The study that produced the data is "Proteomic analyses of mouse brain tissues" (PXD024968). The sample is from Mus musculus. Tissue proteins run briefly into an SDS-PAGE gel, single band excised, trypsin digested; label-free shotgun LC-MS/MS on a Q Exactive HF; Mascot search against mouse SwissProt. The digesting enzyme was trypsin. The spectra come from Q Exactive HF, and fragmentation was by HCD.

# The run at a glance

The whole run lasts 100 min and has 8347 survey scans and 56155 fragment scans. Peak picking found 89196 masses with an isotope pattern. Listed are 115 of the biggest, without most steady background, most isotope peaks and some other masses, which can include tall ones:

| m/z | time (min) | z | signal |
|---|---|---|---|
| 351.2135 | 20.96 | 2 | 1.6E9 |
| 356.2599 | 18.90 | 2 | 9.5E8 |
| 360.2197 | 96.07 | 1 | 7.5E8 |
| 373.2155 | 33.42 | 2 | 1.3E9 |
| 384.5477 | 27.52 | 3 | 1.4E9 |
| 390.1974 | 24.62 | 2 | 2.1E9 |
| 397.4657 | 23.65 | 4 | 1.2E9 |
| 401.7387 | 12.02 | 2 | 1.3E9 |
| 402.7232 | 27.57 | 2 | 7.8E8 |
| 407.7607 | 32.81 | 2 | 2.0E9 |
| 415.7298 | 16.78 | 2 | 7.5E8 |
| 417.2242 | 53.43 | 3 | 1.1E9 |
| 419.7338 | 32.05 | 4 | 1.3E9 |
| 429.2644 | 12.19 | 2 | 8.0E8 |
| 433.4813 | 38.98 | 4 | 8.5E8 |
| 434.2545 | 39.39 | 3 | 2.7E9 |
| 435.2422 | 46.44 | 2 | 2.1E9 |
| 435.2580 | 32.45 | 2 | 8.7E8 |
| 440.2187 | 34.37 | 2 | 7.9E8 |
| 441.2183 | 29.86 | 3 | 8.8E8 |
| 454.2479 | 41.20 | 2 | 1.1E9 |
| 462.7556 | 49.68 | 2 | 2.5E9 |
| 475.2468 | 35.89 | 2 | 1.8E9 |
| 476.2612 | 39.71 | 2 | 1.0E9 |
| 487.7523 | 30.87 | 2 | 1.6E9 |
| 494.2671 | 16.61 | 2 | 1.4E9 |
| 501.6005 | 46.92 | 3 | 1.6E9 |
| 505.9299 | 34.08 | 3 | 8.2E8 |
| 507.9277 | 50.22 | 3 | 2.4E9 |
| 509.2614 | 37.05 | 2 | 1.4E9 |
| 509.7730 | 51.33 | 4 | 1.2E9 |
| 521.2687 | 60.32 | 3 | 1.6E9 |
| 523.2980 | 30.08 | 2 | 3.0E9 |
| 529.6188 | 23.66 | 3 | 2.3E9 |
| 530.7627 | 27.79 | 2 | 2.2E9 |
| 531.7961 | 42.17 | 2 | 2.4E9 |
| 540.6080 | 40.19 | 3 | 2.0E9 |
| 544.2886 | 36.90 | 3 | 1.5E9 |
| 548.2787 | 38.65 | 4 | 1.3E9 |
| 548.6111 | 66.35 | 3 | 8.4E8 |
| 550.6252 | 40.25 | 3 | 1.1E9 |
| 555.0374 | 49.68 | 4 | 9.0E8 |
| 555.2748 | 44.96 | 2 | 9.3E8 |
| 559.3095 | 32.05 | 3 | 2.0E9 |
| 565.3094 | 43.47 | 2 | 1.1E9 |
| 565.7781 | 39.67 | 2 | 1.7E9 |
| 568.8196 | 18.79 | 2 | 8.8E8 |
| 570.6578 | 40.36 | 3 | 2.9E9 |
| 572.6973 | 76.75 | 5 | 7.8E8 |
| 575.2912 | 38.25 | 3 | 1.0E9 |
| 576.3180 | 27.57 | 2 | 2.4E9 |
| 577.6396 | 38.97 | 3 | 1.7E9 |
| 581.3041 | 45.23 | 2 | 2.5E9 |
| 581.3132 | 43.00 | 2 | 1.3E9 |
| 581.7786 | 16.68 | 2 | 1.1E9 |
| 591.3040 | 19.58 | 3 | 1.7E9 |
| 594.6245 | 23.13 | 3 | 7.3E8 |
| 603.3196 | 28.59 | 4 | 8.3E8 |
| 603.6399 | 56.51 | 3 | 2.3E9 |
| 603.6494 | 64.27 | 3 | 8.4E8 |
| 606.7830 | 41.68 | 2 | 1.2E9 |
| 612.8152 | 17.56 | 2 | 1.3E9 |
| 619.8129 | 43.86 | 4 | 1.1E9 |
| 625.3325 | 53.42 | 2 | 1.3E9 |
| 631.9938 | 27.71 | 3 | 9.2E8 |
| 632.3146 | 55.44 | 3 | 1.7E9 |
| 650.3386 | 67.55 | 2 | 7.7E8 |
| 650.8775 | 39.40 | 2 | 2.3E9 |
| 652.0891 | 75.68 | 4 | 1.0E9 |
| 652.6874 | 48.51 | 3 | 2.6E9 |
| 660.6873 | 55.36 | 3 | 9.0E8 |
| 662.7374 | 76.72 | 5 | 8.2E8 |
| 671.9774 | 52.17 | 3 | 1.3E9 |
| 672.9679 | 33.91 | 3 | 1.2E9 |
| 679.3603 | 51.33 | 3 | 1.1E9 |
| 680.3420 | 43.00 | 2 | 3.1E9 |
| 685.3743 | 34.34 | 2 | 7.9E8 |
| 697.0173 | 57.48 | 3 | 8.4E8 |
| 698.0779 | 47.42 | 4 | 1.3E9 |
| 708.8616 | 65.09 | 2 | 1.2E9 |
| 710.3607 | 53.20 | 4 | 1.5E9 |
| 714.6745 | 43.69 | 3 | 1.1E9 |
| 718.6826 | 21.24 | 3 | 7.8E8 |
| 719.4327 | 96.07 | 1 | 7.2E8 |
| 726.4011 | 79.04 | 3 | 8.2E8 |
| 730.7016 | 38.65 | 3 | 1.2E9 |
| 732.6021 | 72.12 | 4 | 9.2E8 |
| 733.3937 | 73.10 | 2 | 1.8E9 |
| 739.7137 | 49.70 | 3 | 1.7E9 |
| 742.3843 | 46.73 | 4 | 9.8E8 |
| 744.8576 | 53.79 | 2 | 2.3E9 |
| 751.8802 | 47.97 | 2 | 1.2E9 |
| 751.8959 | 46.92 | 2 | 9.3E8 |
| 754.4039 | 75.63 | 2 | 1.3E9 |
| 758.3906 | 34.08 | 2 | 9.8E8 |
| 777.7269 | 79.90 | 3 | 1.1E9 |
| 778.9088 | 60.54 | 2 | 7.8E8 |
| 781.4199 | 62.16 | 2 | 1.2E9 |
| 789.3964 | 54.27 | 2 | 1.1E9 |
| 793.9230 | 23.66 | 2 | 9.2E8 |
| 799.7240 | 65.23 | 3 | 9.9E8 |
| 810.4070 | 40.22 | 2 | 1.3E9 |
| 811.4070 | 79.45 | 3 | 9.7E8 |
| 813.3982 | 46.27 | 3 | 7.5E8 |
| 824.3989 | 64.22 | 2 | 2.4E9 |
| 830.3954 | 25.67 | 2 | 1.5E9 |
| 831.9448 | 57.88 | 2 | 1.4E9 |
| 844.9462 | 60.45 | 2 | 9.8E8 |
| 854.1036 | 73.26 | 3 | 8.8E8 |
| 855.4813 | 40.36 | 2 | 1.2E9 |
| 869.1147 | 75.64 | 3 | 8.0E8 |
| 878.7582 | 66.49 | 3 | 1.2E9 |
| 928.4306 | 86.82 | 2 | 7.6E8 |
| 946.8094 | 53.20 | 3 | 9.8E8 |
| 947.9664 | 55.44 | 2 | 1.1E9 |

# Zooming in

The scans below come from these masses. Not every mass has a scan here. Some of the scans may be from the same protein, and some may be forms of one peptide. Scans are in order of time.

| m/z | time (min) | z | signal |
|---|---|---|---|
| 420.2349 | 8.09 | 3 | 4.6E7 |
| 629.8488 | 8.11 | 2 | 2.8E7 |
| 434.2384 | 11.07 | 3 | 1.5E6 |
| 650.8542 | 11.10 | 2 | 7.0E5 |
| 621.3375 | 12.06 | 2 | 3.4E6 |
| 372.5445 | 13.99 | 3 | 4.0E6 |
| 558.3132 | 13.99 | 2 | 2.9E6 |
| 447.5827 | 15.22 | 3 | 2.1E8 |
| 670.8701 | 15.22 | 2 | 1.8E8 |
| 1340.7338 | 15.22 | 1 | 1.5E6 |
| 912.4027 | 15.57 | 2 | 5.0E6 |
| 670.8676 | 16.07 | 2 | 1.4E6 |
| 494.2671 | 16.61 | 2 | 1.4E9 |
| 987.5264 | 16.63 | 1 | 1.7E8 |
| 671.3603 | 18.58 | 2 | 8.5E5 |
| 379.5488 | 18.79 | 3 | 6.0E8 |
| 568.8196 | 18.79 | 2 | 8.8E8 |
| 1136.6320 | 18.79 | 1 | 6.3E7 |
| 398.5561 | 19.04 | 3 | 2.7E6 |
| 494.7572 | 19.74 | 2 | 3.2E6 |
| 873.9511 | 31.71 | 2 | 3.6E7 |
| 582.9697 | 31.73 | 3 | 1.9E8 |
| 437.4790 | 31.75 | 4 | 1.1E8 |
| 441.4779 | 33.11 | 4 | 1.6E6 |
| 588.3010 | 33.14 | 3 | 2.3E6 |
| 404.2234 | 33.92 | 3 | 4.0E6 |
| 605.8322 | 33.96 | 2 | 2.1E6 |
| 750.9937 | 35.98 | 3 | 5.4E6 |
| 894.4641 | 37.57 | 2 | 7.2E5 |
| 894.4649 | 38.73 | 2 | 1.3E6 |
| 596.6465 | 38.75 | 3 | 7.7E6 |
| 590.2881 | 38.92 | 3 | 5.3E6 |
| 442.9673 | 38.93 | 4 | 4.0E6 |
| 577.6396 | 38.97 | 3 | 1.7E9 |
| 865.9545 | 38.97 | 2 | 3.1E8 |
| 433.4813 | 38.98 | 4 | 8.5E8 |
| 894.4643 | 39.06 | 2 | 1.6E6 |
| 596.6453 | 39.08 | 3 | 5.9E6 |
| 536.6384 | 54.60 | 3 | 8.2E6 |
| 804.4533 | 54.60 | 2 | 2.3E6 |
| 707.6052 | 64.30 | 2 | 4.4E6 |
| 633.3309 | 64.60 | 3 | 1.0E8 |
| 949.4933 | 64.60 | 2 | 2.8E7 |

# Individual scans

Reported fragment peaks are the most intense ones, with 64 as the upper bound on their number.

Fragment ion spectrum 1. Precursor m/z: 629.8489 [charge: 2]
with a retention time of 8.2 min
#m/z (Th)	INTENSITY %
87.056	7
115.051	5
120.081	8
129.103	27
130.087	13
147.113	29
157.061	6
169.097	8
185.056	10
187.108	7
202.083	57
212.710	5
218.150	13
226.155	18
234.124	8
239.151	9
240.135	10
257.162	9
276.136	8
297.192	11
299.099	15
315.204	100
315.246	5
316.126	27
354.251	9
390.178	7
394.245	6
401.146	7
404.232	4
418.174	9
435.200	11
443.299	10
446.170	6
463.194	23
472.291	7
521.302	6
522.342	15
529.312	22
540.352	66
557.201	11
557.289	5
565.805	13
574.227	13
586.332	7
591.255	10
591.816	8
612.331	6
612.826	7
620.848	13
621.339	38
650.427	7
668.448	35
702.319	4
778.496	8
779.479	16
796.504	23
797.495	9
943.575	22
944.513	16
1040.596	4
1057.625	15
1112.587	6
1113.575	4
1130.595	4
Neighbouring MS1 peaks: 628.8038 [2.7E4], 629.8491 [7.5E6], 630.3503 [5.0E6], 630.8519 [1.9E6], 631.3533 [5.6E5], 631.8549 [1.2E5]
Proposed sequence: SNNFQKPKPAK
Probability correct: 0.99
From: Myosin-4 (Myh4, Q5SX39) (or a close relative)
Ions assigned: y3 at 315.204 | y5 at 540.352 | b2 at 202.083 | p-NH3^2 at 621.339 | y6 at 668.448 | y1 at 147.113 | y1-H2O at 129.103 | b3 at 316.126 | y7 at 796.504 | b4 at 463.194 | y9^2 at 529.312 | y8 at 943.575 | internal KP at 226.155 | y7-NH3 at 779.479 | y9 at 1057.625 | b3-NH3 at 299.099 | p-H2O^2 at 620.848 | b5-NH3 at 574.227 | y1-NH3 at 130.087 | y2 at 218.150 | a4 at 435.200 | y3-H2O at 297.192 | b2-NH3 at 185.056 | y4 at 443.299 | b5 at 591.255 | internal QK at 257.162 | internal KPK at 354.251 | internal PA at 169.097 | internal FQ at 276.136 | immonium F at 120.081 | immonium N at 87.056 | y10^2 at 586.332 | internal NFQ at 390.178 | y8^2 at 472.291 | b4-NH3 at 446.170 | b10 at 1112.587 | internal PKPA at 394.245 | b6-NH3 at 702.319 | internal FQK at 404.232 | y9-NH3 at 1040.596

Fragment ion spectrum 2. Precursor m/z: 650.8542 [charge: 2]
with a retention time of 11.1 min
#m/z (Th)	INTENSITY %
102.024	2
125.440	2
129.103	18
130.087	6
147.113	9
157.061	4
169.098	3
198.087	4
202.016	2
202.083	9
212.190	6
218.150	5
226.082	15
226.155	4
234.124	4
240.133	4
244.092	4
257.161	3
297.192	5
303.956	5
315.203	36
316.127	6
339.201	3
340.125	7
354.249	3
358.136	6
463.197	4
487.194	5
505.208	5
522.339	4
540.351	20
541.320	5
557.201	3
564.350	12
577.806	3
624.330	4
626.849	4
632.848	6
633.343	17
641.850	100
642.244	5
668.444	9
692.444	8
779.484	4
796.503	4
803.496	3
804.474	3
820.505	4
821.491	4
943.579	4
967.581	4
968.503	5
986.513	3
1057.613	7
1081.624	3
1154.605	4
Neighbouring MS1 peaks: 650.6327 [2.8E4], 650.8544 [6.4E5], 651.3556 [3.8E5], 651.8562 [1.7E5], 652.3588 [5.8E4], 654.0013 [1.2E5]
Compared with scan 1, this peptide measures about 42.01 Da heavier. Shared peaks include that scan's y1, y2, y3, y5, y6, y7, y8 and y9. Shifted by that mass: scan 1's b2 to 244.092, b3 to 358.136, b4 to 505.208, b10 to 1154.605.
Proposed sequence: [Acetyl]-SNNFQKPKPAK
Probability correct: 0.85
From: Myosin-4 (Myh4, Q5SX39) (or a close relative)
Ions assigned: p-H2O^2 at 641.850 | y3 at 315.203 | y5 at 540.351 | y1-H2O at 129.103 | b2-H2O at 226.082 | y6 at 668.444 | y1 at 147.113 | y9 at 1057.613 | b3-H2O at 340.125 | y1-NH3 at 130.087 | b3 at 358.136 | y3-H2O at 297.192 | b4 at 505.208 | b8-H2O at 968.503 | b4-H2O at 487.194 | y2 at 218.150 | b2 at 244.092 | internal KP at 226.155 | b10 at 1154.605 | y8 at 943.579 | y7-NH3 at 779.484 | y7 at 796.503 | internal QK at 257.161 | b10^2 at 577.806 | internal KPK at 354.249 | b8 at 986.513 | internal PA at 169.098

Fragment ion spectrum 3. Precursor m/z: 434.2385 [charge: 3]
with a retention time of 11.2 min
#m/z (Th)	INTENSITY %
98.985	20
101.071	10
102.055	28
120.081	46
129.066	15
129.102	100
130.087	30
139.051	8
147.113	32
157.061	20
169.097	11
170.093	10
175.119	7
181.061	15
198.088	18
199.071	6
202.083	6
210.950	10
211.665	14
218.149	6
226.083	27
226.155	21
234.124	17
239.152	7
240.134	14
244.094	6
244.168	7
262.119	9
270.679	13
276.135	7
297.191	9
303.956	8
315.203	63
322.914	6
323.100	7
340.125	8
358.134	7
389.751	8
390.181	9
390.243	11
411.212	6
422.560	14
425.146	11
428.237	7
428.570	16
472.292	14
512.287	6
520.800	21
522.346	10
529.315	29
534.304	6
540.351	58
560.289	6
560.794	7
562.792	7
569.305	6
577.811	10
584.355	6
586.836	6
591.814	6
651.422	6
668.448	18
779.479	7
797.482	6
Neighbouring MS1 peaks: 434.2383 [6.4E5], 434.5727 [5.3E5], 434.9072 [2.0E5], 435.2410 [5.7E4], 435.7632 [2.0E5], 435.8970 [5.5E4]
The same neutral mass as scan 2, at another charge and at about the same time. Recurring here: that scan's b2, b3, b10^2, y1, y2, y3, y5 and y6.
Proposed sequence: [Acetyl]-SNNFQKPKPAK
Probability correct: 0.90
From: Myosin-4 (Myh4, Q5SX39) (or a close relative)
Ions assigned: y1-H2O at 129.102 | y3 at 315.203 | y5 at 540.351 | immonium F at 120.081 | y1 at 147.113 | y1-NH3 at 130.087 | y9^2 at 529.315 | a1 at 102.055 | b2-H2O at 226.083 | internal KP at 226.155 | y9-NH3^2 at 520.800 | y6 at 668.448 | internal NF-CO at 234.124 | p-NH3^3 at 428.570 | y8^2 at 472.292 | y5^2 at 270.679 | y7-NH3^2 at 390.243 | internal PA at 169.097 | b10^2 at 577.811 | immonium Q at 101.071 | internal NF at 262.119 | y3-H2O at 297.191 | b3-H2O at 340.125 | y7-NH3 at 779.479 | internal FQ at 276.135 | p-H2O^3 at 428.237 | b3 at 358.134 | b2 at 244.094 | y2 at 218.149 | y6-NH3 at 651.422

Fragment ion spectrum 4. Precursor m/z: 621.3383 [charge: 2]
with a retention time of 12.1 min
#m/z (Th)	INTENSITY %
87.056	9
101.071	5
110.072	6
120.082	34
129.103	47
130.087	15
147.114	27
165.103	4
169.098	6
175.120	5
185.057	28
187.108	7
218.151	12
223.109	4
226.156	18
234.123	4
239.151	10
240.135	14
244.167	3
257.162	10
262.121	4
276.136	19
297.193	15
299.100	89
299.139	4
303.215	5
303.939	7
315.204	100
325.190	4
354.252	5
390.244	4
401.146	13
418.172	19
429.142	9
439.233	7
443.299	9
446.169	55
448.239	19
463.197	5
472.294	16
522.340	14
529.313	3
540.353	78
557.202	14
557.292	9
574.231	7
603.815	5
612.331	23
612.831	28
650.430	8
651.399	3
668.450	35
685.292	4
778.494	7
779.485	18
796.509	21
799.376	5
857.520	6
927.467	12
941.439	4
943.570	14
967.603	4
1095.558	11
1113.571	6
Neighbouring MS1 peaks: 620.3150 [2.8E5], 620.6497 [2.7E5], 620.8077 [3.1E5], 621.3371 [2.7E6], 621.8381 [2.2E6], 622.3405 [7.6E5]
Relative to scan 1, the neutral mass is about 17.02 Da lighter. Shared peaks include that scan's y3, y4, y5, y6, y7, y8, y8^2 and y9^2. Shifted by that mass: scan 1's b2 to 185.057, b3 to 299.100, b4 to 446.169, b5 to 574.231, b10 to 1095.558.
Proposed sequence: SN[Ammonia-loss]NFQKPKPAK
Probability correct: 0.70
From: Myosin-4 (Myh4, Q5SX39) (or a close relative), if the peptide is right
Ions assigned: y3 at 315.204 | b3 at 299.100 | y5 at 540.353 | b4 at 446.169 | y1-H2O at 129.103 | y6 at 668.450 | immonium F at 120.082 | b2 at 185.057 | p-NH3^2 at 612.831 | y1 at 147.114 | p-H2O^2 at 612.331 | y7 at 796.509 | a4 at 418.172 | internal FQ at 276.136 | internal KP at 226.156 | y7-NH3 at 779.485 | y8^2 at 472.294 | y3-H2O at 297.193 | y1-NH3 at 130.087 | b5-NH3 at 557.202 | y8 at 943.570 | y2 at 218.151 | b8 at 927.467 | b10 at 1095.558 | internal QK at 257.162 | immonium N at 87.056 | b4-NH3 at 429.142 | y4 at 443.299 | b5 at 574.231 | internal PA at 169.098 | b7 at 799.376 | internal KPK at 354.252 | immonium Q at 101.071 | b6-NH3 at 685.292 | internal NF-CO at 234.123 | y7-NH3^2 at 390.244 | internal NF at 262.121 | y9^2 at 529.313

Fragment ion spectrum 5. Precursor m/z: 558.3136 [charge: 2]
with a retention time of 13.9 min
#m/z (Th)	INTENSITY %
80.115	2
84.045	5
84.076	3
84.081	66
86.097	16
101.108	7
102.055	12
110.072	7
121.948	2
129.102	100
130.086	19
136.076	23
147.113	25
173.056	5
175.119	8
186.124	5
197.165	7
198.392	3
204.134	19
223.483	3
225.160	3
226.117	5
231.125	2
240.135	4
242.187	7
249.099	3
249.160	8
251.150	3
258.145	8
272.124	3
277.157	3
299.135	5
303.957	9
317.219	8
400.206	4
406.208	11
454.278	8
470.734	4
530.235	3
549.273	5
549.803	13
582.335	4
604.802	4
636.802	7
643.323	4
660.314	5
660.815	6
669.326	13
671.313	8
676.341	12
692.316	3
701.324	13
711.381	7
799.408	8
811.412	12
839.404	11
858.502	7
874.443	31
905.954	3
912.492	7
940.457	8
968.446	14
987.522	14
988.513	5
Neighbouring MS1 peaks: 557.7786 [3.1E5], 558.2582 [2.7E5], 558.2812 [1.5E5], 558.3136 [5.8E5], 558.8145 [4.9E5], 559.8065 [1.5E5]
Proposed sequence: KLYEQHLGK
Probability correct: 0.99
From: Myosin-4 (Myh4, Q5SX39) (or a close relative)
Ions assigned: y1-H2O at 129.102 | immonium K-NH3 at 84.081 | y7 at 874.443 | y1 at 147.113 | immonium Y at 136.076 | y1-NH3 at 130.086 | y2 at 204.134 | immonium L/I at 86.097 | y8 at 987.522 | p-NH3^2 at 549.803 | immonium E at 102.055 | y3 at 317.219 | b6 at 799.408 | y4 at 454.278 | b2 at 242.187 | b7 at 912.492 | immonium H at 110.072 | a1 at 101.108 | y6 at 711.381 | immonium E-H2O at 84.045 | y2-H2O at 186.124 | y5 at 582.335 | b6^2 at 400.206 | b2-NH3 at 225.160

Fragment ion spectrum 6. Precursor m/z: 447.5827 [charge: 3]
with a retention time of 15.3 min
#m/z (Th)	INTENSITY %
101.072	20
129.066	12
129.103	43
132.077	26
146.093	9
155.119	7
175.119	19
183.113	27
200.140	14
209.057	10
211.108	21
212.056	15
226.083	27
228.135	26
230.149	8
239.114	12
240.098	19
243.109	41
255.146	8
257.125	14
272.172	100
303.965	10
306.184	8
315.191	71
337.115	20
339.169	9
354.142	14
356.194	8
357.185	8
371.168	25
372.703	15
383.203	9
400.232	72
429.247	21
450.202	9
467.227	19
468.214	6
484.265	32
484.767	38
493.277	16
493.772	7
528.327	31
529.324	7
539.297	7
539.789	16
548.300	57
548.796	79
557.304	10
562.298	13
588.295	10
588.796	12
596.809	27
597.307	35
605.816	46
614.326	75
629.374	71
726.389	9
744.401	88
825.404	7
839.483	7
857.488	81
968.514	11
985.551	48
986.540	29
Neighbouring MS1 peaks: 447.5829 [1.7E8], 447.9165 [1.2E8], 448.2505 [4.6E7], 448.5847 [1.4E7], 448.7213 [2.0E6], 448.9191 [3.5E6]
Proposed sequence: INQQLDTKQPR
Probability correct: 0.99
From: Myosin-4 (Myh4, Q5SX39) (or a close relative)
Ions assigned: y2 at 272.172 | y6 at 744.401 | y7 at 857.488 | y9-NH3^2 at 548.796 | y10^2 at 614.326 | y3 at 400.232 | y5^2 at 315.191 | y5 at 629.374 | y9-H2O^2 at 548.300 | y8 at 985.551 | y10-NH3^2 at 605.816 | internal NQ at 243.109 | y8-NH3^2 at 484.767 | y4 at 528.327 | b2 at 228.135 | internal NQQ at 371.168 | b2-NH3 at 211.108 | y7^2 at 429.247 | immonium Q at 101.072 | y1 at 175.119 | b4-NH3 at 467.227 | y8^2 at 493.277 | y6^2 at 372.703 | internal QQ at 257.125 | a2 at 200.140 | y8-NH3 at 968.514 | y9^2 at 557.304 | y6-H2O at 726.389 | y3-NH3 at 383.203 | b3-NH3 at 339.169 | y2-NH3 at 255.146 | b3 at 356.194 | y5-H2O^2 at 306.184 | internal TK at 230.149 | y7-H2O at 839.483

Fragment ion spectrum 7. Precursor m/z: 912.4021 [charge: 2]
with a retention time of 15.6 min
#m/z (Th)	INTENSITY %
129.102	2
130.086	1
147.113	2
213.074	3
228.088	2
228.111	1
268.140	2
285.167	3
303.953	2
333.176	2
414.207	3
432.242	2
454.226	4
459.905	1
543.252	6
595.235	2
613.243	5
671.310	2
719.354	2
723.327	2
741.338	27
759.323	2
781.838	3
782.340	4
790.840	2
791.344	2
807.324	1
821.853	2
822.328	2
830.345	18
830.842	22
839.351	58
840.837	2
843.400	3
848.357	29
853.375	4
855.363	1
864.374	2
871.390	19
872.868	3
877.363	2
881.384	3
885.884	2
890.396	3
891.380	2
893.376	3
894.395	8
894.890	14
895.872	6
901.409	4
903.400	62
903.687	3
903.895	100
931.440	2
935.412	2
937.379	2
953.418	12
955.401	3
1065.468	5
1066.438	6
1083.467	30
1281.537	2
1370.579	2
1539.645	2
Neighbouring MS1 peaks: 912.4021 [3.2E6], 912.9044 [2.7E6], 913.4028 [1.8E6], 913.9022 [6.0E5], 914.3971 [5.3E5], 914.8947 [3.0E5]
Proposed sequence: unknown

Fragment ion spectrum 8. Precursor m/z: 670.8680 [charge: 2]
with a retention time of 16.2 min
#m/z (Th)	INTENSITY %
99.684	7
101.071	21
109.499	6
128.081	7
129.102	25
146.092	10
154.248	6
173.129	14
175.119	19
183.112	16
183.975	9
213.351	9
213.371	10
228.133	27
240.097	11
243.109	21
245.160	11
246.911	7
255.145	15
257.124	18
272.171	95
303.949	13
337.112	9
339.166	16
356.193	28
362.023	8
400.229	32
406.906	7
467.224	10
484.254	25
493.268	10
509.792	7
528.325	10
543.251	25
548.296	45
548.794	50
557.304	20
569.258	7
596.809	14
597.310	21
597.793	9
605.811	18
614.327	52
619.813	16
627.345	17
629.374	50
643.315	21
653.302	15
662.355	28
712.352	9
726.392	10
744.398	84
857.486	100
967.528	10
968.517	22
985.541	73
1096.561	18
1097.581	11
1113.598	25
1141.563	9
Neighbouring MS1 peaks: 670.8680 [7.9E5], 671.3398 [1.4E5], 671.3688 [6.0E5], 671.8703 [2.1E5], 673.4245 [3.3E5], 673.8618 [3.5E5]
Same neutral mass as scan 6, in a different charge state. The peaks in common include scan 6's y4, y5, y6, y7, y8, y8^2, y9^2 and y10^2.
Proposed sequence: INQQLDTKQPR
Probability correct: 0.99
From: Myosin-4 (Myh4, Q5SX39) (or a close relative)
Ions assigned: y7 at 857.486 | y2 at 272.171 | y6 at 744.398 | y8 at 985.541 | y10^2 at 614.327 | y9-NH3^2 at 548.794 | y5 at 629.374 | y9-H2O^2 at 548.296 | y3 at 400.229 | p-NH3^2 at 662.355 | b3 at 356.193 | b2 at 228.133 | b4 at 484.254 | y9 at 1113.598 | y8-NH3 at 968.517 | internal NQ at 243.109 | immonium Q at 101.071 | y9^2 at 557.304 | y1 at 175.119 | y9-NH3 at 1096.561 | internal QQ at 257.124 | y10-NH3^2 at 605.811 | b3-NH3 at 339.166 | y2-NH3 at 255.145 | y6-H2O at 726.392 | b4-NH3 at 467.224 | y8^2 at 493.268 | y8-H2O at 967.528 | y4 at 528.325

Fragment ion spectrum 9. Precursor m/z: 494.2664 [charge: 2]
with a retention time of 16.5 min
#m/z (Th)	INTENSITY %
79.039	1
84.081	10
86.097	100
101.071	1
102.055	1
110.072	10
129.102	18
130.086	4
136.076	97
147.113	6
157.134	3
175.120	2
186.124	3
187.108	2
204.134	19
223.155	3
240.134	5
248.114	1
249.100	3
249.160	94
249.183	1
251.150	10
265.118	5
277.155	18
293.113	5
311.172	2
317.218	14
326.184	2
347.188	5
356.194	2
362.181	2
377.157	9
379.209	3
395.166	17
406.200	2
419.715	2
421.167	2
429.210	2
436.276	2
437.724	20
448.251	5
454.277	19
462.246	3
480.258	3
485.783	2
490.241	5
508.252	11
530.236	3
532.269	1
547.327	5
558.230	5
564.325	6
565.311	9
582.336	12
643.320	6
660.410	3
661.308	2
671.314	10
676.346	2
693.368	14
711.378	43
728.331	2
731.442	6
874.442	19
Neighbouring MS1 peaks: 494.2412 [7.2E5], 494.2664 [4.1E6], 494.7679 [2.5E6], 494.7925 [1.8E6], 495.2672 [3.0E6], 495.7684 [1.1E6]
Against scan 5, the neutral mass is about 128.09 Da lighter. The peaks in common include scan 5's y1, y2, y3, y4, y5, y6 and y7. Shifted by that mass: scan 5's b6 to 671.314 (b5 here).
Proposed sequence: LYEQHLGK
Probability correct: 0.99
From: Myosin-4 (Myh4, Q5SX39) (or a close relative)
Ions assigned: immonium L/I at 86.097 | immonium Y at 136.076 | a2 at 249.160 | y6 at 711.378 | y7^2 at 437.724 | y2 at 204.134 | y4 at 454.277 | y7 at 874.442 | y1-H2O at 129.102 | b2 at 277.155 | internal EQH at 395.166 | y3 at 317.218 | y6-H2O at 693.368 | y5 at 582.336 | internal EQHL at 508.252 | internal HL at 251.150 | b5 at 671.314 | immonium H at 110.072 | immonium K-NH3 at 84.081 | internal EQH-H2O at 377.157 | y5-NH3 at 565.311 | y1 at 147.113 | a5 at 643.320 | internal YEQH at 558.230 | internal YE-CO at 265.118 | internal YE at 293.113 | y6-H2O^2 at 347.188 | y1-NH3 at 130.086 | y2-H2O at 186.124 | internal QHL at 379.209 | internal HL-CO at 223.155 | b3 at 406.200 | y6^2 at 356.194 | y7-NH3^2 at 429.210 | y2-NH3 at 187.108 | immonium Q at 101.071 | immonium E at 102.055

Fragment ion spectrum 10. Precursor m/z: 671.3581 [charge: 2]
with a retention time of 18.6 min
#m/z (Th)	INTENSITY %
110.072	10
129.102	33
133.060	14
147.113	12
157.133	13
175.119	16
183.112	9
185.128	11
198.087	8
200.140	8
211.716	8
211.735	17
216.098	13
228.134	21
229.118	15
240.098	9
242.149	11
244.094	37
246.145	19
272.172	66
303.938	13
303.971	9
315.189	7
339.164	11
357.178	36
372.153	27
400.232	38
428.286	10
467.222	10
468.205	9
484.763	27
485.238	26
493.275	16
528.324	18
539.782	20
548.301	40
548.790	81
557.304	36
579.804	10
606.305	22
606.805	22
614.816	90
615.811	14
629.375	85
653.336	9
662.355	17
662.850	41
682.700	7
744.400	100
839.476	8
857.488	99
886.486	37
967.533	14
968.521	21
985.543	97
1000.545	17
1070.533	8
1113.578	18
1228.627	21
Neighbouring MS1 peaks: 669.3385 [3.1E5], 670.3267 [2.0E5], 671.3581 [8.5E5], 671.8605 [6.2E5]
Compared with scan 6, the neutral mass is about 0.98 Da heavier. The peaks in common include scan 6's y4, y5, y5^2, y6, y7, y8, y8^2 and y9^2. Moved by the same mass, divided by the ion's charge: that scan's b3 to 357.178, y10^2 to 614.816.
Proposed sequence: IN[Deamidated]QQLDTKQPR
Probability correct: 0.99
From: Myosin-4 (Myh4, Q5SX39) (or a close relative)
Ions assigned: y6 at 744.400 | y7 at 857.488 | y8 at 985.543 | y10^2 at 614.816 | y5 at 629.375 | y9-NH3^2 at 548.790 | y2 at 272.172 | p-NH3^2 at 662.850 | y9-H2O^2 at 548.301 | y3 at 400.232 | internal N[Deamidated]Q at 244.094 | b3 at 357.178 | y9^2 at 557.304 | internal N[Deamidated]QQ at 372.153 | y8-NH3^2 at 484.763 | b4 at 485.238 | y10-NH3^2 M+1 at 606.805 | y10-NH3^2 at 606.305 | y8-NH3 at 968.521 | y10 at 1228.627 | y4 at 528.324 | p-H2O^2 at 662.355 | y8^2 at 493.275 | y1 at 175.119 | b2 at 229.118 | y8-H2O at 967.533 | internal N[Deamidated]Q-CO at 216.098 | b3-H2O at 339.164 | internal QL at 242.149 | b4-H2O at 467.222 | b4-NH3 at 468.205 | y7-H2O at 839.476 | y5^2 at 315.189

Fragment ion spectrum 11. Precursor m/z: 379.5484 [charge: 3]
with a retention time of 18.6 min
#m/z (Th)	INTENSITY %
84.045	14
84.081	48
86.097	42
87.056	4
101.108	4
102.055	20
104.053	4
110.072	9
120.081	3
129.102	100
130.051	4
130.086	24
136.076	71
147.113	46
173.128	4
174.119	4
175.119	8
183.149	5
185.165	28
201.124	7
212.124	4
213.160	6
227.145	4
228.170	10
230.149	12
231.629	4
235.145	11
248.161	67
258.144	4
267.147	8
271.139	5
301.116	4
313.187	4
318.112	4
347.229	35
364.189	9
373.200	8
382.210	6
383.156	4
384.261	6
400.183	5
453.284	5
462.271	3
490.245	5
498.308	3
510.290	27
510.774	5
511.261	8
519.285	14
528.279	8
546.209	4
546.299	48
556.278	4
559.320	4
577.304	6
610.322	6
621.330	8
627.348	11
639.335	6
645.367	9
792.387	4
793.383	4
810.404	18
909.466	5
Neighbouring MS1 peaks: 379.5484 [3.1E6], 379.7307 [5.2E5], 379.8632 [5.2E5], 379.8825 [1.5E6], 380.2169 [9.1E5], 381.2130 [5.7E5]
Proposed sequence: VKVGNEYVTK
Probability correct: 0.99
From: Myosin-4 (Myh4, Q5SX39) (or a close relative)
Ions assigned: y1-H2O at 129.102 | immonium Y at 136.076 | y2 at 248.161 | immonium K-NH3 at 84.081 | y1 at 147.113 | y3 at 347.229 | y4 at 510.290 | y1-NH3 at 130.086 | immonium E at 102.055 | y7 at 810.404 | y9^2 at 519.285 | immonium E-H2O at 84.045 | y2-H2O at 230.149 | b6 at 627.348 | b2 at 228.170 | internal YVT at 364.189 | y5-H2O at 621.330 | internal VT at 201.124 | b6-NH3 at 610.322 | y5 at 639.335 | b4 at 384.261 | internal VGN at 271.139 | y9-NH3^2 at 510.774 | y8 at 909.466 | internal VGNE at 400.183 | internal VT-CO at 173.128 | internal GNE at 301.116 | immonium N at 87.056 | y7-H2O at 792.387 | immonium K at 101.108 | y3^2 at 174.119 | b5 at 498.308

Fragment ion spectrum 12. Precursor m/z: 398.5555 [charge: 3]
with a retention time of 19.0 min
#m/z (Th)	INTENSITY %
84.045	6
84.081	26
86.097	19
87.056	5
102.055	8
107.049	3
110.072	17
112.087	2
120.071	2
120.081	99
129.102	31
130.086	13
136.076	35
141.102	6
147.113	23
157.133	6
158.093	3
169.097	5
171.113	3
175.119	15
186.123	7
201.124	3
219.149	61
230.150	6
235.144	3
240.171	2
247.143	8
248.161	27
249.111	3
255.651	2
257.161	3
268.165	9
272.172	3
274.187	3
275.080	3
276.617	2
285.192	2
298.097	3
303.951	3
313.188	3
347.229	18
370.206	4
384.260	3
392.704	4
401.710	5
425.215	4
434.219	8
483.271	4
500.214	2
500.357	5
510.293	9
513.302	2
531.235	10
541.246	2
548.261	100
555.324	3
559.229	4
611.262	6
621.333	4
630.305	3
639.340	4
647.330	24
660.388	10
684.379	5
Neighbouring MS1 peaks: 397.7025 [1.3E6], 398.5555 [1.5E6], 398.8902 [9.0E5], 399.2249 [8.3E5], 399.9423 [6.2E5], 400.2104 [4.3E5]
Against scan 11, the neutral mass is about 57.02 Da heavier. The peaks in common include that scan's y1, y2, y3, y4 and y5. Shifted by that mass: scan 11's b2 to 285.192, b5 to 555.324.
Proposed sequence: VK[Carbamidomethyl]VGNEYVTK
Probability correct: 0.70
From: Myosin-4 (Myh4, Q5SX39) (or a close relative), if the peptide is right
Ions assigned: immonium Y at 136.076 | y1-H2O at 129.102 | y2 at 248.161 | immonium K-NH3 at 84.081 | y1 at 147.113 | y3 at 347.229 | y1-NH3 at 130.086 | b2-NH3 at 268.165 | y4 at 510.293 | immonium E at 102.055 | y2-H2O at 230.150 | immonium E-H2O at 84.045 | immonium N at 87.056 | y5 at 639.340 | b5 at 555.324 | b3 at 384.260 | b2 at 285.192 | y4^2 at 255.651

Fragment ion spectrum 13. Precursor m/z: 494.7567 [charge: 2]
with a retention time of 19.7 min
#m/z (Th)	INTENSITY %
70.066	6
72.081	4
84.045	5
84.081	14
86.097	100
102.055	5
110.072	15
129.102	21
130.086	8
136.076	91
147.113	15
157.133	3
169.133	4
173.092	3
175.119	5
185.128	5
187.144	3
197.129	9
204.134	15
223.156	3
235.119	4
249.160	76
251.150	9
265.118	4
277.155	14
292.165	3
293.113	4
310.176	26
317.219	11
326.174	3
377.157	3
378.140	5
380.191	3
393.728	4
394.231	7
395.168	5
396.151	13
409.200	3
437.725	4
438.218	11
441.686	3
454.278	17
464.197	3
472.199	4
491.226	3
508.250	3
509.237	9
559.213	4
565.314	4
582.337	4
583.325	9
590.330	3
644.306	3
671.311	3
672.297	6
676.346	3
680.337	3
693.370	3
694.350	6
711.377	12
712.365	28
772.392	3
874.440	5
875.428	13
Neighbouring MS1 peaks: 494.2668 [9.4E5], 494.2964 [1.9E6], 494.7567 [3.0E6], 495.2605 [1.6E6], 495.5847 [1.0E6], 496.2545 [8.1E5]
Relative to scan 9, the neutral mass is about 0.98 Da heavier. Shared peaks include that scan's b2, y1, y2, y3 and y4. Shifted by that mass, divided by the ion's charge: scan 9's b5 to 672.297, y5 to 583.325, y6 to 712.365, y7 to 875.428, y7^2 to 438.218.
Proposed sequence: LYEQ[Deamidated]HLGK
Probability correct: 0.95
From: Myosin-4 (Myh4, Q5SX39) (or a close relative)
Ions assigned: immonium L/I at 86.097 | immonium Y at 136.076 | a2 at 249.160 | y6 at 712.365 | y1-H2O at 129.102 | y4 at 454.278 | y1 at 147.113 | y2 at 204.134 | immonium H at 110.072 | b2 at 277.155 | immonium K-NH3 at 84.081 | internal EQ[Deamidated]H at 396.151 | y7 at 875.428 | y3 at 317.219 | y7^2 at 438.218 | y5 at 583.325 | internal EQ[Deamidated]HL at 509.237 | internal HL at 251.150 | y1-NH3 at 130.086 | y6-H2O at 694.350 | b5 at 672.297 | internal EQ[Deamidated]H-H2O at 378.140 | immonium E at 102.055 | immonium E-H2O at 84.045 | internal YEQ[Deamidated]H at 559.213 | internal YE at 293.113 | internal YE-CO at 265.118 | a5 at 644.306 | y5^2 at 292.165 | internal Q[Deamidated]HL at 380.191 | internal HL-CO at 223.156

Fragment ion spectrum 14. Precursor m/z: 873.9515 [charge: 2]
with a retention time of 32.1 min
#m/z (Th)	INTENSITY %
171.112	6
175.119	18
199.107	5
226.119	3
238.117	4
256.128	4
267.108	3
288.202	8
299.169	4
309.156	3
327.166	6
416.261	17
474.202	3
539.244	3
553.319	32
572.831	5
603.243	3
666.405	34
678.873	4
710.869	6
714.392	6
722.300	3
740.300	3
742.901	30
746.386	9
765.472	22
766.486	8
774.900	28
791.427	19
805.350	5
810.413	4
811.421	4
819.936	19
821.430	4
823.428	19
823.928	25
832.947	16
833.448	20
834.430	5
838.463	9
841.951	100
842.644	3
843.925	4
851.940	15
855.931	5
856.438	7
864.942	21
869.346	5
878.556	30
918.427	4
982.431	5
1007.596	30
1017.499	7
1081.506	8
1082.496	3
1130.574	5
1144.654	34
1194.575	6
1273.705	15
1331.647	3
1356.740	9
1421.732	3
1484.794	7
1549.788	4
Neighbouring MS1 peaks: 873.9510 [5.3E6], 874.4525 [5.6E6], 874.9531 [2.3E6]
Proposed sequence: TPGAM[Oxidation]EHELVLHQLR
Probability correct: 0.99
From: Myosin-4 (Myh4, Q5SX39) (or a close relative)
Ions assigned: p-CH4SO^2 at 841.951 | y9 at 1144.654 | y5 at 666.405 | y4 at 553.319 | y7 at 878.556 | y8 at 1007.596 | y13-CH4SO^2 at 742.901 | y13^2 at 774.900 | y14^2 M+1 at 823.928 | y6 at 765.472 | p-H2O^2 at 864.942 | y14^2 at 823.428 | y14-CH4SO^2 at 791.427 | y1 at 175.119 | y3 at 416.261 | y10 at 1273.705 | y12^2 at 746.386 | y11-CH4SO at 1356.740 | y2 at 288.202 | b10 at 1081.506 | y13-CH4SO at 1484.794 | b10-CH4SO at 1017.499 | b4 at 327.166 | y12-CH4SO^2 at 714.392 | a2 at 171.112 | b11 at 1194.575 | y11^2 at 710.869 | y9^2 at 572.831 | b8 at 869.346 | b8-CH4SO at 805.350 | b2 at 199.107 | b9 at 982.431 | b3 at 256.128 | y11-CH4SO^2 at 678.873 | a4 at 299.169 | b3-H2O at 238.117 | b9-CH4SO at 918.427 | b7 at 740.300 | b6 at 603.243 | b12 at 1331.647 | b6-CH4SO at 539.244 | b4-H2O at 309.156 | internal EH at 267.108 | b5 at 474.202 | internal PGA at 226.119 | b7-H2O at 722.300

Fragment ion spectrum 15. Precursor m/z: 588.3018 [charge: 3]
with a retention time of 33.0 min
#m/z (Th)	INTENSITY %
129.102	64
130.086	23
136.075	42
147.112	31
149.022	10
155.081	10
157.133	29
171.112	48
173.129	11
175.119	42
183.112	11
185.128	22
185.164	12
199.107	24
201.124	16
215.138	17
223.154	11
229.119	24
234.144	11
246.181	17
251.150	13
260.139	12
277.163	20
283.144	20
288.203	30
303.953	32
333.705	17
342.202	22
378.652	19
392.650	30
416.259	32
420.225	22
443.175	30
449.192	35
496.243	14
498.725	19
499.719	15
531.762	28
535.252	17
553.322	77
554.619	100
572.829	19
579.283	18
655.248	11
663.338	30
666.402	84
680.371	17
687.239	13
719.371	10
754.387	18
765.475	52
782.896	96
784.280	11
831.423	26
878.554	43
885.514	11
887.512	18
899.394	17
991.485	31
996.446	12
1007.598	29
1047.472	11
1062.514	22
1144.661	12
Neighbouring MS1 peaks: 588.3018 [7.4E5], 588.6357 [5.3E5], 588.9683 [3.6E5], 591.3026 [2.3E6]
Compared with scan 14, the neutral mass is about 16.00 Da heavier. Shared peaks include scan 14's y3, y4, y5, y6, y7, y8, y9 and y9^2. Shifted by that mass, divided by the ion's charge: that scan's y12^2 to 754.387, y13^2 to 782.896, y14^2 to 831.423.
Proposed sequence: TPGAM[Dioxidation]EHELVLHQLR
Probability correct: 0.85
From: Myosin-4 (Myh4, Q5SX39) (or a close relative)
Ions assigned: y14^3 at 554.619 | y13^2 at 782.896 | y5 at 666.402 | y4 at 553.322 | y6 at 765.475 | a2 at 171.112 | y7 at 878.554 | y1 at 175.119 | y3 at 416.259 | y2 at 288.203 | b8^2 at 443.175 | y8 at 1007.598 | y14^2 at 831.423 | b2 at 199.107 | internal ELV at 342.202 | y4^2 at 277.163 | y9^2 at 572.829 | b7^2 at 378.652 | y12^2 at 754.387 | y5^2 at 333.705 | b9^2 at 499.719 | internal LH at 251.150 | y9 at 1144.661 | internal PGAM[Dioxidation]EH at 655.248 | internal LH-CO at 223.154 | internal PG at 155.081

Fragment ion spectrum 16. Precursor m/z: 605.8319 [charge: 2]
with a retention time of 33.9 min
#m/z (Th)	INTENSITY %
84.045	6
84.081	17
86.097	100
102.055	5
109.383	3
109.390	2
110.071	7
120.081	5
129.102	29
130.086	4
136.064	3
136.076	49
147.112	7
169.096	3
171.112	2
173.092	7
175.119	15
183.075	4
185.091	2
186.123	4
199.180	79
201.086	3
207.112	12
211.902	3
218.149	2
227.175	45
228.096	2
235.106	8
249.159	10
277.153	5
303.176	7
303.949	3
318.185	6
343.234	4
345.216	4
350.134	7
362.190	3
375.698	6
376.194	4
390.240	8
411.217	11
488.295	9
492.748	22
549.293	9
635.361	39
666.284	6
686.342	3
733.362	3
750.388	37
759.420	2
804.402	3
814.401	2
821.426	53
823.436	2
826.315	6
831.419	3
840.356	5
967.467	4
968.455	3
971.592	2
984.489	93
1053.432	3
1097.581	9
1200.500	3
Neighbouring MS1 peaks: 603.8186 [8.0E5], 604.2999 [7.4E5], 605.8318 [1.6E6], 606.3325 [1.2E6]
Proposed sequence: ILYADFK[Carbamidomethyl]QR
Probability correct: 0.90
From: Myosin-4 (Myh4, Q5SX39) (or a close relative)
Ions assigned: immonium L/I at 86.097 | y7 at 984.489 | a2 at 199.180 | y6 at 821.426 | immonium Y at 136.076 | b2 at 227.175 | y4 at 635.361 | y5 at 750.388 | y7^2 at 492.748 | y1 at 175.119 | internal YA-CO at 207.112 | y6^2 at 411.217 | internal LY-CO at 249.159 | y3 at 488.295 | y8^2 at 549.293 | y8 at 1097.581 | b3 at 390.240 | internal YA at 235.106 | internal YAD at 350.134 | y2 at 303.176 | immonium Q-NH3 at 84.045 | y5^2 at 375.698 | y4^2 at 318.185 | internal LY at 277.153 | immonium F at 120.081 | y7-NH3 at 967.467 | y5-NH3 at 733.362 | y6-NH3 at 804.402

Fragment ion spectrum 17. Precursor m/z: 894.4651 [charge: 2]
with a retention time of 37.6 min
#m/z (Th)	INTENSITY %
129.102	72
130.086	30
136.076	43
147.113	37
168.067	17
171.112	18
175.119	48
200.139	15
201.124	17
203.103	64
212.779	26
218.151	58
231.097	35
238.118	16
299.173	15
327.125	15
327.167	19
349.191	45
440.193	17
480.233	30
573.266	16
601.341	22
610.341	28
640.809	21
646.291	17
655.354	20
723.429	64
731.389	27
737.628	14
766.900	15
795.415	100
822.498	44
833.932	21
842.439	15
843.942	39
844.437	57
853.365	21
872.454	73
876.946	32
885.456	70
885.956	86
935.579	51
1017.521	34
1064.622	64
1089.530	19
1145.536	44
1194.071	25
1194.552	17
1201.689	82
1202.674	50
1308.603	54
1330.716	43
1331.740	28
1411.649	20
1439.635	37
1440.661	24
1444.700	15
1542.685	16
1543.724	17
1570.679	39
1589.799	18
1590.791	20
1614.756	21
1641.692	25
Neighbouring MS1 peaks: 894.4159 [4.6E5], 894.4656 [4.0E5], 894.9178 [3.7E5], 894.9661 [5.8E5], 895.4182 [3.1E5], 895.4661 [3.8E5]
Relative to scan 15, this peptide measures about 25.03 Da heavier. The peaks in common include that scan's y1. Moved by the same mass, divided by the ion's charge: scan 15's y12^2 to 766.900, y13^2 to 795.415, y14^2 to 843.942.
Proposed sequence: TPGAMEHELVLH[Carbamidomethyl]QLR
Probability correct: 0.70
From: Myosin-4 (Myh4, Q5SX39) (or a close relative), if the peptide is right
Ions assigned: y13^2 at 795.415 | p-NH3^2 at 885.956 | y9 at 1201.689 | p-H2O^2 at 885.456 | y5 at 723.429 | y8 at 1064.622 | y14^2 M+1 at 844.437 | y7 at 935.579 | y1 at 175.119 | y6 at 822.498 | y10 at 1330.716 | y14^2 at 843.942 | y4 at 610.341 | y11^2 at 731.389 | y9^2 at 601.341 | b8 at 853.365 | y13 M+1 at 1590.791 | b4 at 327.167 | a2 at 171.112 | y13 at 1589.799 | b5-H2O at 440.193 | b3-H2O at 238.118 | a4 at 299.173 | y12^2 at 766.900

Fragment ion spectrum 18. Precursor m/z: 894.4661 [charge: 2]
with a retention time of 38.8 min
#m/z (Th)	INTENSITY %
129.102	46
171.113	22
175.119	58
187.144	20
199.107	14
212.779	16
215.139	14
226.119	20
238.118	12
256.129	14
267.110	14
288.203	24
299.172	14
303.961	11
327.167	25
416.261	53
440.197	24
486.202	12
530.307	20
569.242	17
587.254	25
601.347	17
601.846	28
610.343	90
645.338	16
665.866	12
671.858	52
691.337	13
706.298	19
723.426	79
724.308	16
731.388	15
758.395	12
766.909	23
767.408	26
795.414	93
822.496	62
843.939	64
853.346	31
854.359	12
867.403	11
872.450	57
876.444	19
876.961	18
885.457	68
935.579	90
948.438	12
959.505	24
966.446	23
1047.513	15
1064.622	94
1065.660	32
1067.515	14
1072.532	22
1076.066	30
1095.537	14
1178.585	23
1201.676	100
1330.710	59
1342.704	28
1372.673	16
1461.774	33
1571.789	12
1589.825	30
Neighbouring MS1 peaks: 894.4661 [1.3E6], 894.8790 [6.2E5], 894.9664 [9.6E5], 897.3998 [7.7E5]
Relative to scan 15, the neutral mass is about 25.03 Da heavier. Shared peaks include that scan's b2, y1, y2 and y3. Moved by the same mass, divided by the ion's charge: scan 15's y12^2 to 766.909, y13^2 to 795.414, y14^2 to 843.939.
Proposed sequence: TPGAMEHELVLH[Carbamidomethyl]QLR
Probability correct: 0.90
From: Myosin-4 (Myh4, Q5SX39) (or a close relative)
Ions assigned: y9 at 1201.676 | y8 at 1064.622 | y13^2 at 795.414 | y4 at 610.343 | y7 at 935.579 | y5 at 723.426 | p-H2O^2 at 885.457 | y14^2 at 843.939 | y6 at 822.496 | y10 at 1330.710 | y1 at 175.119 | y3 at 416.261 | y11 at 1461.774 | b8 at 853.346 | y13 at 1589.825 | y12^2 M+1 at 767.408 | b4 at 327.167 | b6 at 587.254 | y2 at 288.203 | b5-H2O at 440.197 | b11 at 1178.585 | b9 at 966.446 | y12^2 at 766.909 | a2 at 171.113 | internal PGA at 226.119 | b7-H2O at 706.298 | y9^2 at 601.347 | b6-H2O at 569.242 | b12 at 1372.673 | b7 at 724.308 | y11^2 at 731.388 | b2 at 199.107 | a4 at 299.172 | internal EH at 267.110 | b3 at 256.129 | y10^2 at 665.866 | b9-H2O at 948.438 | b3-H2O at 238.118 | internal PGAME at 486.202 | y12-NH3^2 at 758.395

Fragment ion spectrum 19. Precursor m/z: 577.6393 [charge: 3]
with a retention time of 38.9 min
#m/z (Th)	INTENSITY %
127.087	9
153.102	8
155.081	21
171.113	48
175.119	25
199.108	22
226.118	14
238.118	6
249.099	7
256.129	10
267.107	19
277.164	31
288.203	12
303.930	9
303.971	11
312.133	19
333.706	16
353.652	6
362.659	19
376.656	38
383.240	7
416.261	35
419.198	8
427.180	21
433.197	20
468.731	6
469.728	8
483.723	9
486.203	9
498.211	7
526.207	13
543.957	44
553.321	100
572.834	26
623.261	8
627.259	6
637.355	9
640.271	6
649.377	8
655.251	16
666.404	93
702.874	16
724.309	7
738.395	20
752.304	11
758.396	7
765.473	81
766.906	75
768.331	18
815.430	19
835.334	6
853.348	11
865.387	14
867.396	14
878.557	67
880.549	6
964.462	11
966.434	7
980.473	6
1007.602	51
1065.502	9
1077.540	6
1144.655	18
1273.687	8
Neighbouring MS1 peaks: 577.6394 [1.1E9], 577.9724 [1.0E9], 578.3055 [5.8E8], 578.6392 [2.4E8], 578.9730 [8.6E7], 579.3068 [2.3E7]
Against scan 18, the neutral mass is about 57.02 Da lighter. The peaks in common include that scan's b2, b3, b7, b8, b9, y1, y2 and y3. Shifted by that mass: scan 18's y4 to 553.321, y5 to 666.404, y6 to 765.473, y7 to 878.557, y8 to 1007.602.
Proposed sequence: TPGAMEHELVLHQLR
Probability correct: 0.99
From: Myosin-4 (Myh4, Q5SX39) (or a close relative)
Ions assigned: y4 at 553.321 | y5 at 666.404 | y6 at 765.473 | y13^2 at 766.906 | y7 at 878.557 | y8 at 1007.602 | a2 at 171.113 | y14^3 at 543.957 | y3 at 416.261 | y4^2 at 277.164 | y9^2 at 572.834 | y1 at 175.119 | b2 at 199.108 | b8^2 at 427.180 | internal PG at 155.081 | y12^2 at 738.395 | b7^2 at 362.659 | y14^2 at 815.430 | internal EH at 267.107 | y9 at 1144.655 | y5^2 at 333.706 | y11^2 at 702.874 | internal PGA at 226.118 | y2 at 288.203 | b8 at 853.348 | b3 at 256.129 | b10 at 1065.502 | internal PG-CO at 127.087 | internal PGAME at 486.203 | b9^2 at 483.723 | y10^2 at 637.355 | y5-NH3 at 649.377 | internal PGAMEH at 623.261 | y13-NH3^2 at 758.396 | b9 at 966.434 | internal EH-H2O at 249.099 | y6^2 at 383.240 | b7 at 724.309 | b3-H2O at 238.118 | b7-H2O^2 at 353.652 | b8-H2O at 835.334

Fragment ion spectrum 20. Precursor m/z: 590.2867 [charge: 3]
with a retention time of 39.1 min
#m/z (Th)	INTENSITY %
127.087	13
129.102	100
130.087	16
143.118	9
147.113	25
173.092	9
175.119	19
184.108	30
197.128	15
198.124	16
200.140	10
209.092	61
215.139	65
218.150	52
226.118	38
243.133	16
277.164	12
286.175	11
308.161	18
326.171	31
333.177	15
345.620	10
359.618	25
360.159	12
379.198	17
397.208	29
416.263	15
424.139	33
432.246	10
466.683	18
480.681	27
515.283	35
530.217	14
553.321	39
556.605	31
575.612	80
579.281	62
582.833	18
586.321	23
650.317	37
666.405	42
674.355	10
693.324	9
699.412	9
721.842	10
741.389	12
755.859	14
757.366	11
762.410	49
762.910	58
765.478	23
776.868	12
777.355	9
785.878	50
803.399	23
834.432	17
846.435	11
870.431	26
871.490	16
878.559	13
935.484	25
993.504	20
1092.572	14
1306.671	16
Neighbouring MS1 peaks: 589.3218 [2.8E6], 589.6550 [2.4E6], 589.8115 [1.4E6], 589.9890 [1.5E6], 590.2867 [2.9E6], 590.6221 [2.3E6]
Compared with scan 18, the neutral mass is about 19.08 Da lighter. The peaks in common include that scan's y1 and y3. Shifted by that mass, divided by the ion's charge: scan 18's y11^2 to 721.842, y12^2 to 757.366, y13^2 to 785.878.
Proposed sequence: TPGAMEHELVLHQLR with a calcium ion in place of two protons (+37.947 Da); the site is not settled
Probability correct: 0.90
From: Myosin-4 (Myh4, Q5SX39) (or a close relative)
Ions assigned: y13^2 at 785.878 | y5 at 666.405 | y4 at 553.321 | y14^3 at 556.605 | y6 at 765.478 | y1 at 175.119 | y3 at 416.263 | y7 at 878.559 | y4^2 at 277.164 | y13-H2O^2 at 776.868 | y12^2 at 757.366 | y11^2 at 721.842

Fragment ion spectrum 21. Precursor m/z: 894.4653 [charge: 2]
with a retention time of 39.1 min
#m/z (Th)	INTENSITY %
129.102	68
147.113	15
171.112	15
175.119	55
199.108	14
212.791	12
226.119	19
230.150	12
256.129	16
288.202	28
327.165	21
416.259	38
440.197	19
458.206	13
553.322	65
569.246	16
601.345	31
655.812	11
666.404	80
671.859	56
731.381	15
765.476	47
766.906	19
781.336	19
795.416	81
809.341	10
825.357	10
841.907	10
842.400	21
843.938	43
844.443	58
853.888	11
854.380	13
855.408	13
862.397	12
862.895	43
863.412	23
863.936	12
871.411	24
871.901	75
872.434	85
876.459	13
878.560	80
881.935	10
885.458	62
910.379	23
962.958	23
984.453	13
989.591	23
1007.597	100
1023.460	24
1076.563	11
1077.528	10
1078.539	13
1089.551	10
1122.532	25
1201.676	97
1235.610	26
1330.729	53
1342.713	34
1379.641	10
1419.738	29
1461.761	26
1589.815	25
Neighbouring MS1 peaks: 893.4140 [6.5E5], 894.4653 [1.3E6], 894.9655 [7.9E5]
The same precursor as scan 18 and at about the same time. A modification may sit on another residue here, which would move the fragments between the two sites. The peaks in common include that scan's y9^2, y10, y11, y11^2, y12^2, y13, y13^2 and y14^2.
Proposed sequence: TPGAMEH[Carbamidomethyl]ELVLHQLR
Probability correct: 0.90
From: Myosin-4 (Myh4, Q5SX39) (or a close relative)
Ions assigned: y8 at 1007.597 | y9 at 1201.676 | y13^2 at 795.416 | y5 at 666.404 | y7 at 878.560 | y4 at 553.322 | p-H2O^2 at 885.458 | y14^2 M+1 at 844.443 | y1 at 175.119 | y10 at 1330.729 | y6 at 765.476 | y14^2 at 843.938 | y3 at 416.259 | y9^2 at 601.345 | y2 at 288.202 | y11 at 1461.761 | b11 at 1235.610 | y13 at 1589.815 | b10 at 1122.532 | b9 at 1023.460 | y8-H2O at 989.591 | b8 at 910.379 | b4 at 327.165 | b7 at 781.336 | b5-H2O at 440.197 | internal PGA at 226.119 | y12^2 at 766.906 | b3 at 256.129 | b6-H2O at 569.246 | y11^2 at 731.381 | a2 at 171.112 | b2 at 199.108 | b5 at 458.206

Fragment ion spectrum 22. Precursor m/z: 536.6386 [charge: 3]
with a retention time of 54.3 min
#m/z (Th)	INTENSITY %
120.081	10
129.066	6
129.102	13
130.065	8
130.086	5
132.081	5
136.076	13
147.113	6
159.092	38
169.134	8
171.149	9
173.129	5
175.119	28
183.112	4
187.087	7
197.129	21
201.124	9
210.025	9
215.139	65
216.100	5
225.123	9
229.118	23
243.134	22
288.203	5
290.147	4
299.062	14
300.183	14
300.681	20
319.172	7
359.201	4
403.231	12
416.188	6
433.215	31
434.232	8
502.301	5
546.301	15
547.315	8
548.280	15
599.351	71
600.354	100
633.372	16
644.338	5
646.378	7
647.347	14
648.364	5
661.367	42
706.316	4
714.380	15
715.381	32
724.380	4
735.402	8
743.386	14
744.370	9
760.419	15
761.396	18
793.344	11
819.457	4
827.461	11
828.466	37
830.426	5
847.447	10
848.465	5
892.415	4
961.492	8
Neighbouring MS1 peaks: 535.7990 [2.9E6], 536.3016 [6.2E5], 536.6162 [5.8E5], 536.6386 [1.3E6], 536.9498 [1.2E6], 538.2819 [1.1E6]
Proposed sequence: KAAYLTSLNSADLLK
Probability correct: 0.90
From: Myosin-4 (Myh4, Q5SX39)
Ions assigned: y7 at 760.419 | y7-NH3 at 743.386 | immonium Y at 136.076 | y1-H2O at 129.102 | b4 at 434.232 | b7 at 735.402 | b5 at 547.315 | y6 at 646.378 | y1 at 147.113 | b6 at 648.364 | y1-NH3 at 130.086 | b2-NH3 at 183.112 | b7-H2O^2 at 359.201

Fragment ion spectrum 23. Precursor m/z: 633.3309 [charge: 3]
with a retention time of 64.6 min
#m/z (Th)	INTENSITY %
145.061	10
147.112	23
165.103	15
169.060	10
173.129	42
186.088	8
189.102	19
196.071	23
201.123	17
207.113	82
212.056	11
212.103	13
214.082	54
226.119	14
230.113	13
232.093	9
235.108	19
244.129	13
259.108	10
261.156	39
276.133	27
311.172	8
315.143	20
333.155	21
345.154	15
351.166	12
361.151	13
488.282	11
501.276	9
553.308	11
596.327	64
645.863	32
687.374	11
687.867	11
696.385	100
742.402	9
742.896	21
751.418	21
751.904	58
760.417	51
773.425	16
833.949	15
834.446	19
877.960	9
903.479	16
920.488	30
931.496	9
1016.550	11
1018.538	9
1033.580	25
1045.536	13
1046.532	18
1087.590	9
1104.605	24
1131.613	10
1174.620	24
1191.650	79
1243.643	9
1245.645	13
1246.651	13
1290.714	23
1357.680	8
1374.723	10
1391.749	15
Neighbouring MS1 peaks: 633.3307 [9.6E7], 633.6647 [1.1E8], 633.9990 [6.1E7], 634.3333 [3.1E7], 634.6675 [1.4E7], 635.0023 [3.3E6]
Proposed sequence: GSSFQTVSALFRENLNK
Probability correct: 0.99
From: Myosin-4 (Myh4, Q5SX39) (or a close relative)
Ions assigned: y12^2 at 696.385 | internal SF-CO at 207.113 | y10 at 1191.650 | y10^2 at 596.327 | y13-NH3^2 at 751.904 | b3-H2O at 214.082 | y13^2 at 760.417 | internal TV-CO at 173.129 | y2 at 261.156 | y11^2 at 645.863 | y7 at 920.488 | internal FQ at 276.133 | y8 at 1033.580 | y10-NH3 at 1174.620 | y9 at 1104.605 | y1 at 147.112 | y11 at 1290.714 | y14^2 M+1 at 834.446 | internal SF at 235.108 | internal TV at 201.123 | y6 at 773.425 | y14^2 at 833.949 | internal QT at 230.113 | y2-NH3 at 244.129 | b4-H2O at 361.151 | internal QT-H2O at 212.103 | y12-NH3^2 at 687.867 | y4 at 488.282 | y8-NH3 at 1016.550 | y12-H2O^2 at 687.374 | b2 at 145.061 | y9-NH3 at 1087.590 | b3 at 232.093

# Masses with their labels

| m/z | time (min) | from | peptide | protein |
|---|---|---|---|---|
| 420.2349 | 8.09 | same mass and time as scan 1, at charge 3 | SNNFQKPKPAK | Myh4 (or a close relative) |
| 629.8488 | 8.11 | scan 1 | SNNFQKPKPAK | Myh4 (or a close relative) |
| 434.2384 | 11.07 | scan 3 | [Acetyl]-SNNFQKPKPAK | Myh4 (or a close relative) |
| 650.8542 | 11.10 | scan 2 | [Acetyl]-SNNFQKPKPAK | Myh4 (or a close relative) |
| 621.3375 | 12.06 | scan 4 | SN[Ammonia-loss]NFQKPKPAK (uncertain) | Myh4 (or a close relative), if the peptide is right |
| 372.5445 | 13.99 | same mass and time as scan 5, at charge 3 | KLYEQHLGK | Myh4 (or a close relative) |
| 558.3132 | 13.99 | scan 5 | KLYEQHLGK | Myh4 (or a close relative) |
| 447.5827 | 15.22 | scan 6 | INQQLDTKQPR | Myh4 (or a close relative) |
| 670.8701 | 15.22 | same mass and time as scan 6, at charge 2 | INQQLDTKQPR | Myh4 (or a close relative) |
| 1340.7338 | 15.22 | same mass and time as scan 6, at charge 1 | INQQLDTKQPR | Myh4 (or a close relative) |
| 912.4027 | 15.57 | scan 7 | no label | - |
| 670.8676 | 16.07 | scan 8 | INQQLDTKQPR | Myh4 (or a close relative) |
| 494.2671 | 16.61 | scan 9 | LYEQHLGK | Myh4 (or a close relative) |
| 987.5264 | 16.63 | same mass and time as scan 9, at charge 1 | LYEQHLGK | Myh4 (or a close relative) |
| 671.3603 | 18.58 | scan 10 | IN[Deamidated]QQLDTKQPR | Myh4 (or a close relative) |
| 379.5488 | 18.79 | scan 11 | VKVGNEYVTK | Myh4 (or a close relative) |
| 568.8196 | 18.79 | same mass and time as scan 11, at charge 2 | VKVGNEYVTK | Myh4 (or a close relative) |
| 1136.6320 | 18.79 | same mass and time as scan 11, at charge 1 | VKVGNEYVTK | Myh4 (or a close relative) |
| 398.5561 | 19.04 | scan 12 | VK[Carbamidomethyl]VGNEYVTK (uncertain) | Myh4 (or a close relative), if the peptide is right |
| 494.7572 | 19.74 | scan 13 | LYEQ[Deamidated]HLGK | Myh4 (or a close relative) |
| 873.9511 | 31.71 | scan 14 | TPGAM[Oxidation]EHELVLHQLR | Myh4 (or a close relative) |
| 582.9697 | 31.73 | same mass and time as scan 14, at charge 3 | TPGAM[Oxidation]EHELVLHQLR | Myh4 (or a close relative) |
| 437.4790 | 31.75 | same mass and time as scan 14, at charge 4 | TPGAM[Oxidation]EHELVLHQLR | Myh4 (or a close relative) |
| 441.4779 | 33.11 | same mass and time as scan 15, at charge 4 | TPGAM[Dioxidation]EHELVLHQLR | Myh4 (or a close relative) |
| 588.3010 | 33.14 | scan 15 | TPGAM[Dioxidation]EHELVLHQLR | Myh4 (or a close relative) |
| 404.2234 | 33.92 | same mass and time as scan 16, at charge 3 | ILYADFK[Carbamidomethyl]QR | Myh4 (or a close relative) |
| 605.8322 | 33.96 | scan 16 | ILYADFK[Carbamidomethyl]QR | Myh4 (or a close relative) |
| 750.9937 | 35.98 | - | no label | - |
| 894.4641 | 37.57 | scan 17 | TPGAMEHELVLH[Carbamidomethyl]QLR (uncertain) | Myh4 (or a close relative), if the peptide is right |
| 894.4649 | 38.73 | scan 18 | TPGAMEHELVLH[Carbamidomethyl]QLR | Myh4 (or a close relative) |
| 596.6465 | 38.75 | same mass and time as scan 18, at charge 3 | TPGAMEHELVLH[Carbamidomethyl]QLR | Myh4 (or a close relative) |
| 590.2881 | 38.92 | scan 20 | TPGAMEHELVLHQLR + a calcium ion in place of two protons (+37.947 Da) (site open) | Myh4 (or a close relative) |
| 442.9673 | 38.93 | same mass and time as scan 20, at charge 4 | TPGAMEHELVLHQLR plus a calcium ion in place of two protons (+37.947 Da), site not determined | Myh4 (or a close relative) |
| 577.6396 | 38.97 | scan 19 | TPGAMEHELVLHQLR | Myh4 (or a close relative) |
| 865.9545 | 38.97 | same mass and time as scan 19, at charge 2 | TPGAMEHELVLHQLR | Myh4 (or a close relative) |
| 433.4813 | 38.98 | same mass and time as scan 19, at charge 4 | TPGAMEHELVLHQLR | Myh4 (or a close relative) |
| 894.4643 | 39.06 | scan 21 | TPGAMEH[Carbamidomethyl]ELVLHQLR | Myh4 (or a close relative) |
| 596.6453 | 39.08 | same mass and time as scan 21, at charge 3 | TPGAMEH[Carbamidomethyl]ELVLHQLR | Myh4 (or a close relative) |
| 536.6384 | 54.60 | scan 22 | KAAYLTSLNSADLLK | Myh4 |
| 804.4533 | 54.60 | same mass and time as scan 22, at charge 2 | KAAYLTSLNSADLLK | Myh4 |
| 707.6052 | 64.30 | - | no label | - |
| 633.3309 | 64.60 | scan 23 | GSSFQTVSALFRENLNK | Myh4 (or a close relative) |
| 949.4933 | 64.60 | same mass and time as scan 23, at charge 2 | GSSFQTVSALFRENLNK | Myh4 (or a close relative) |

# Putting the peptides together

- Scans 1, 2, 3, 5, 6, 8, 9, 10, 11, 13, 14, 15, 16, 18, 19, 20, 21, 22 and 23: 9 peptides of Myosin-4 (Myh4, Q5SX39). These scans cover residues 386-400, 407-416, 446-456, 554-573, 645-661, 684-698 and 717-725 of its 1939 residues. 8 of the peptides could also come from a close relative. Scans 4, 12 and 17 may belong here too.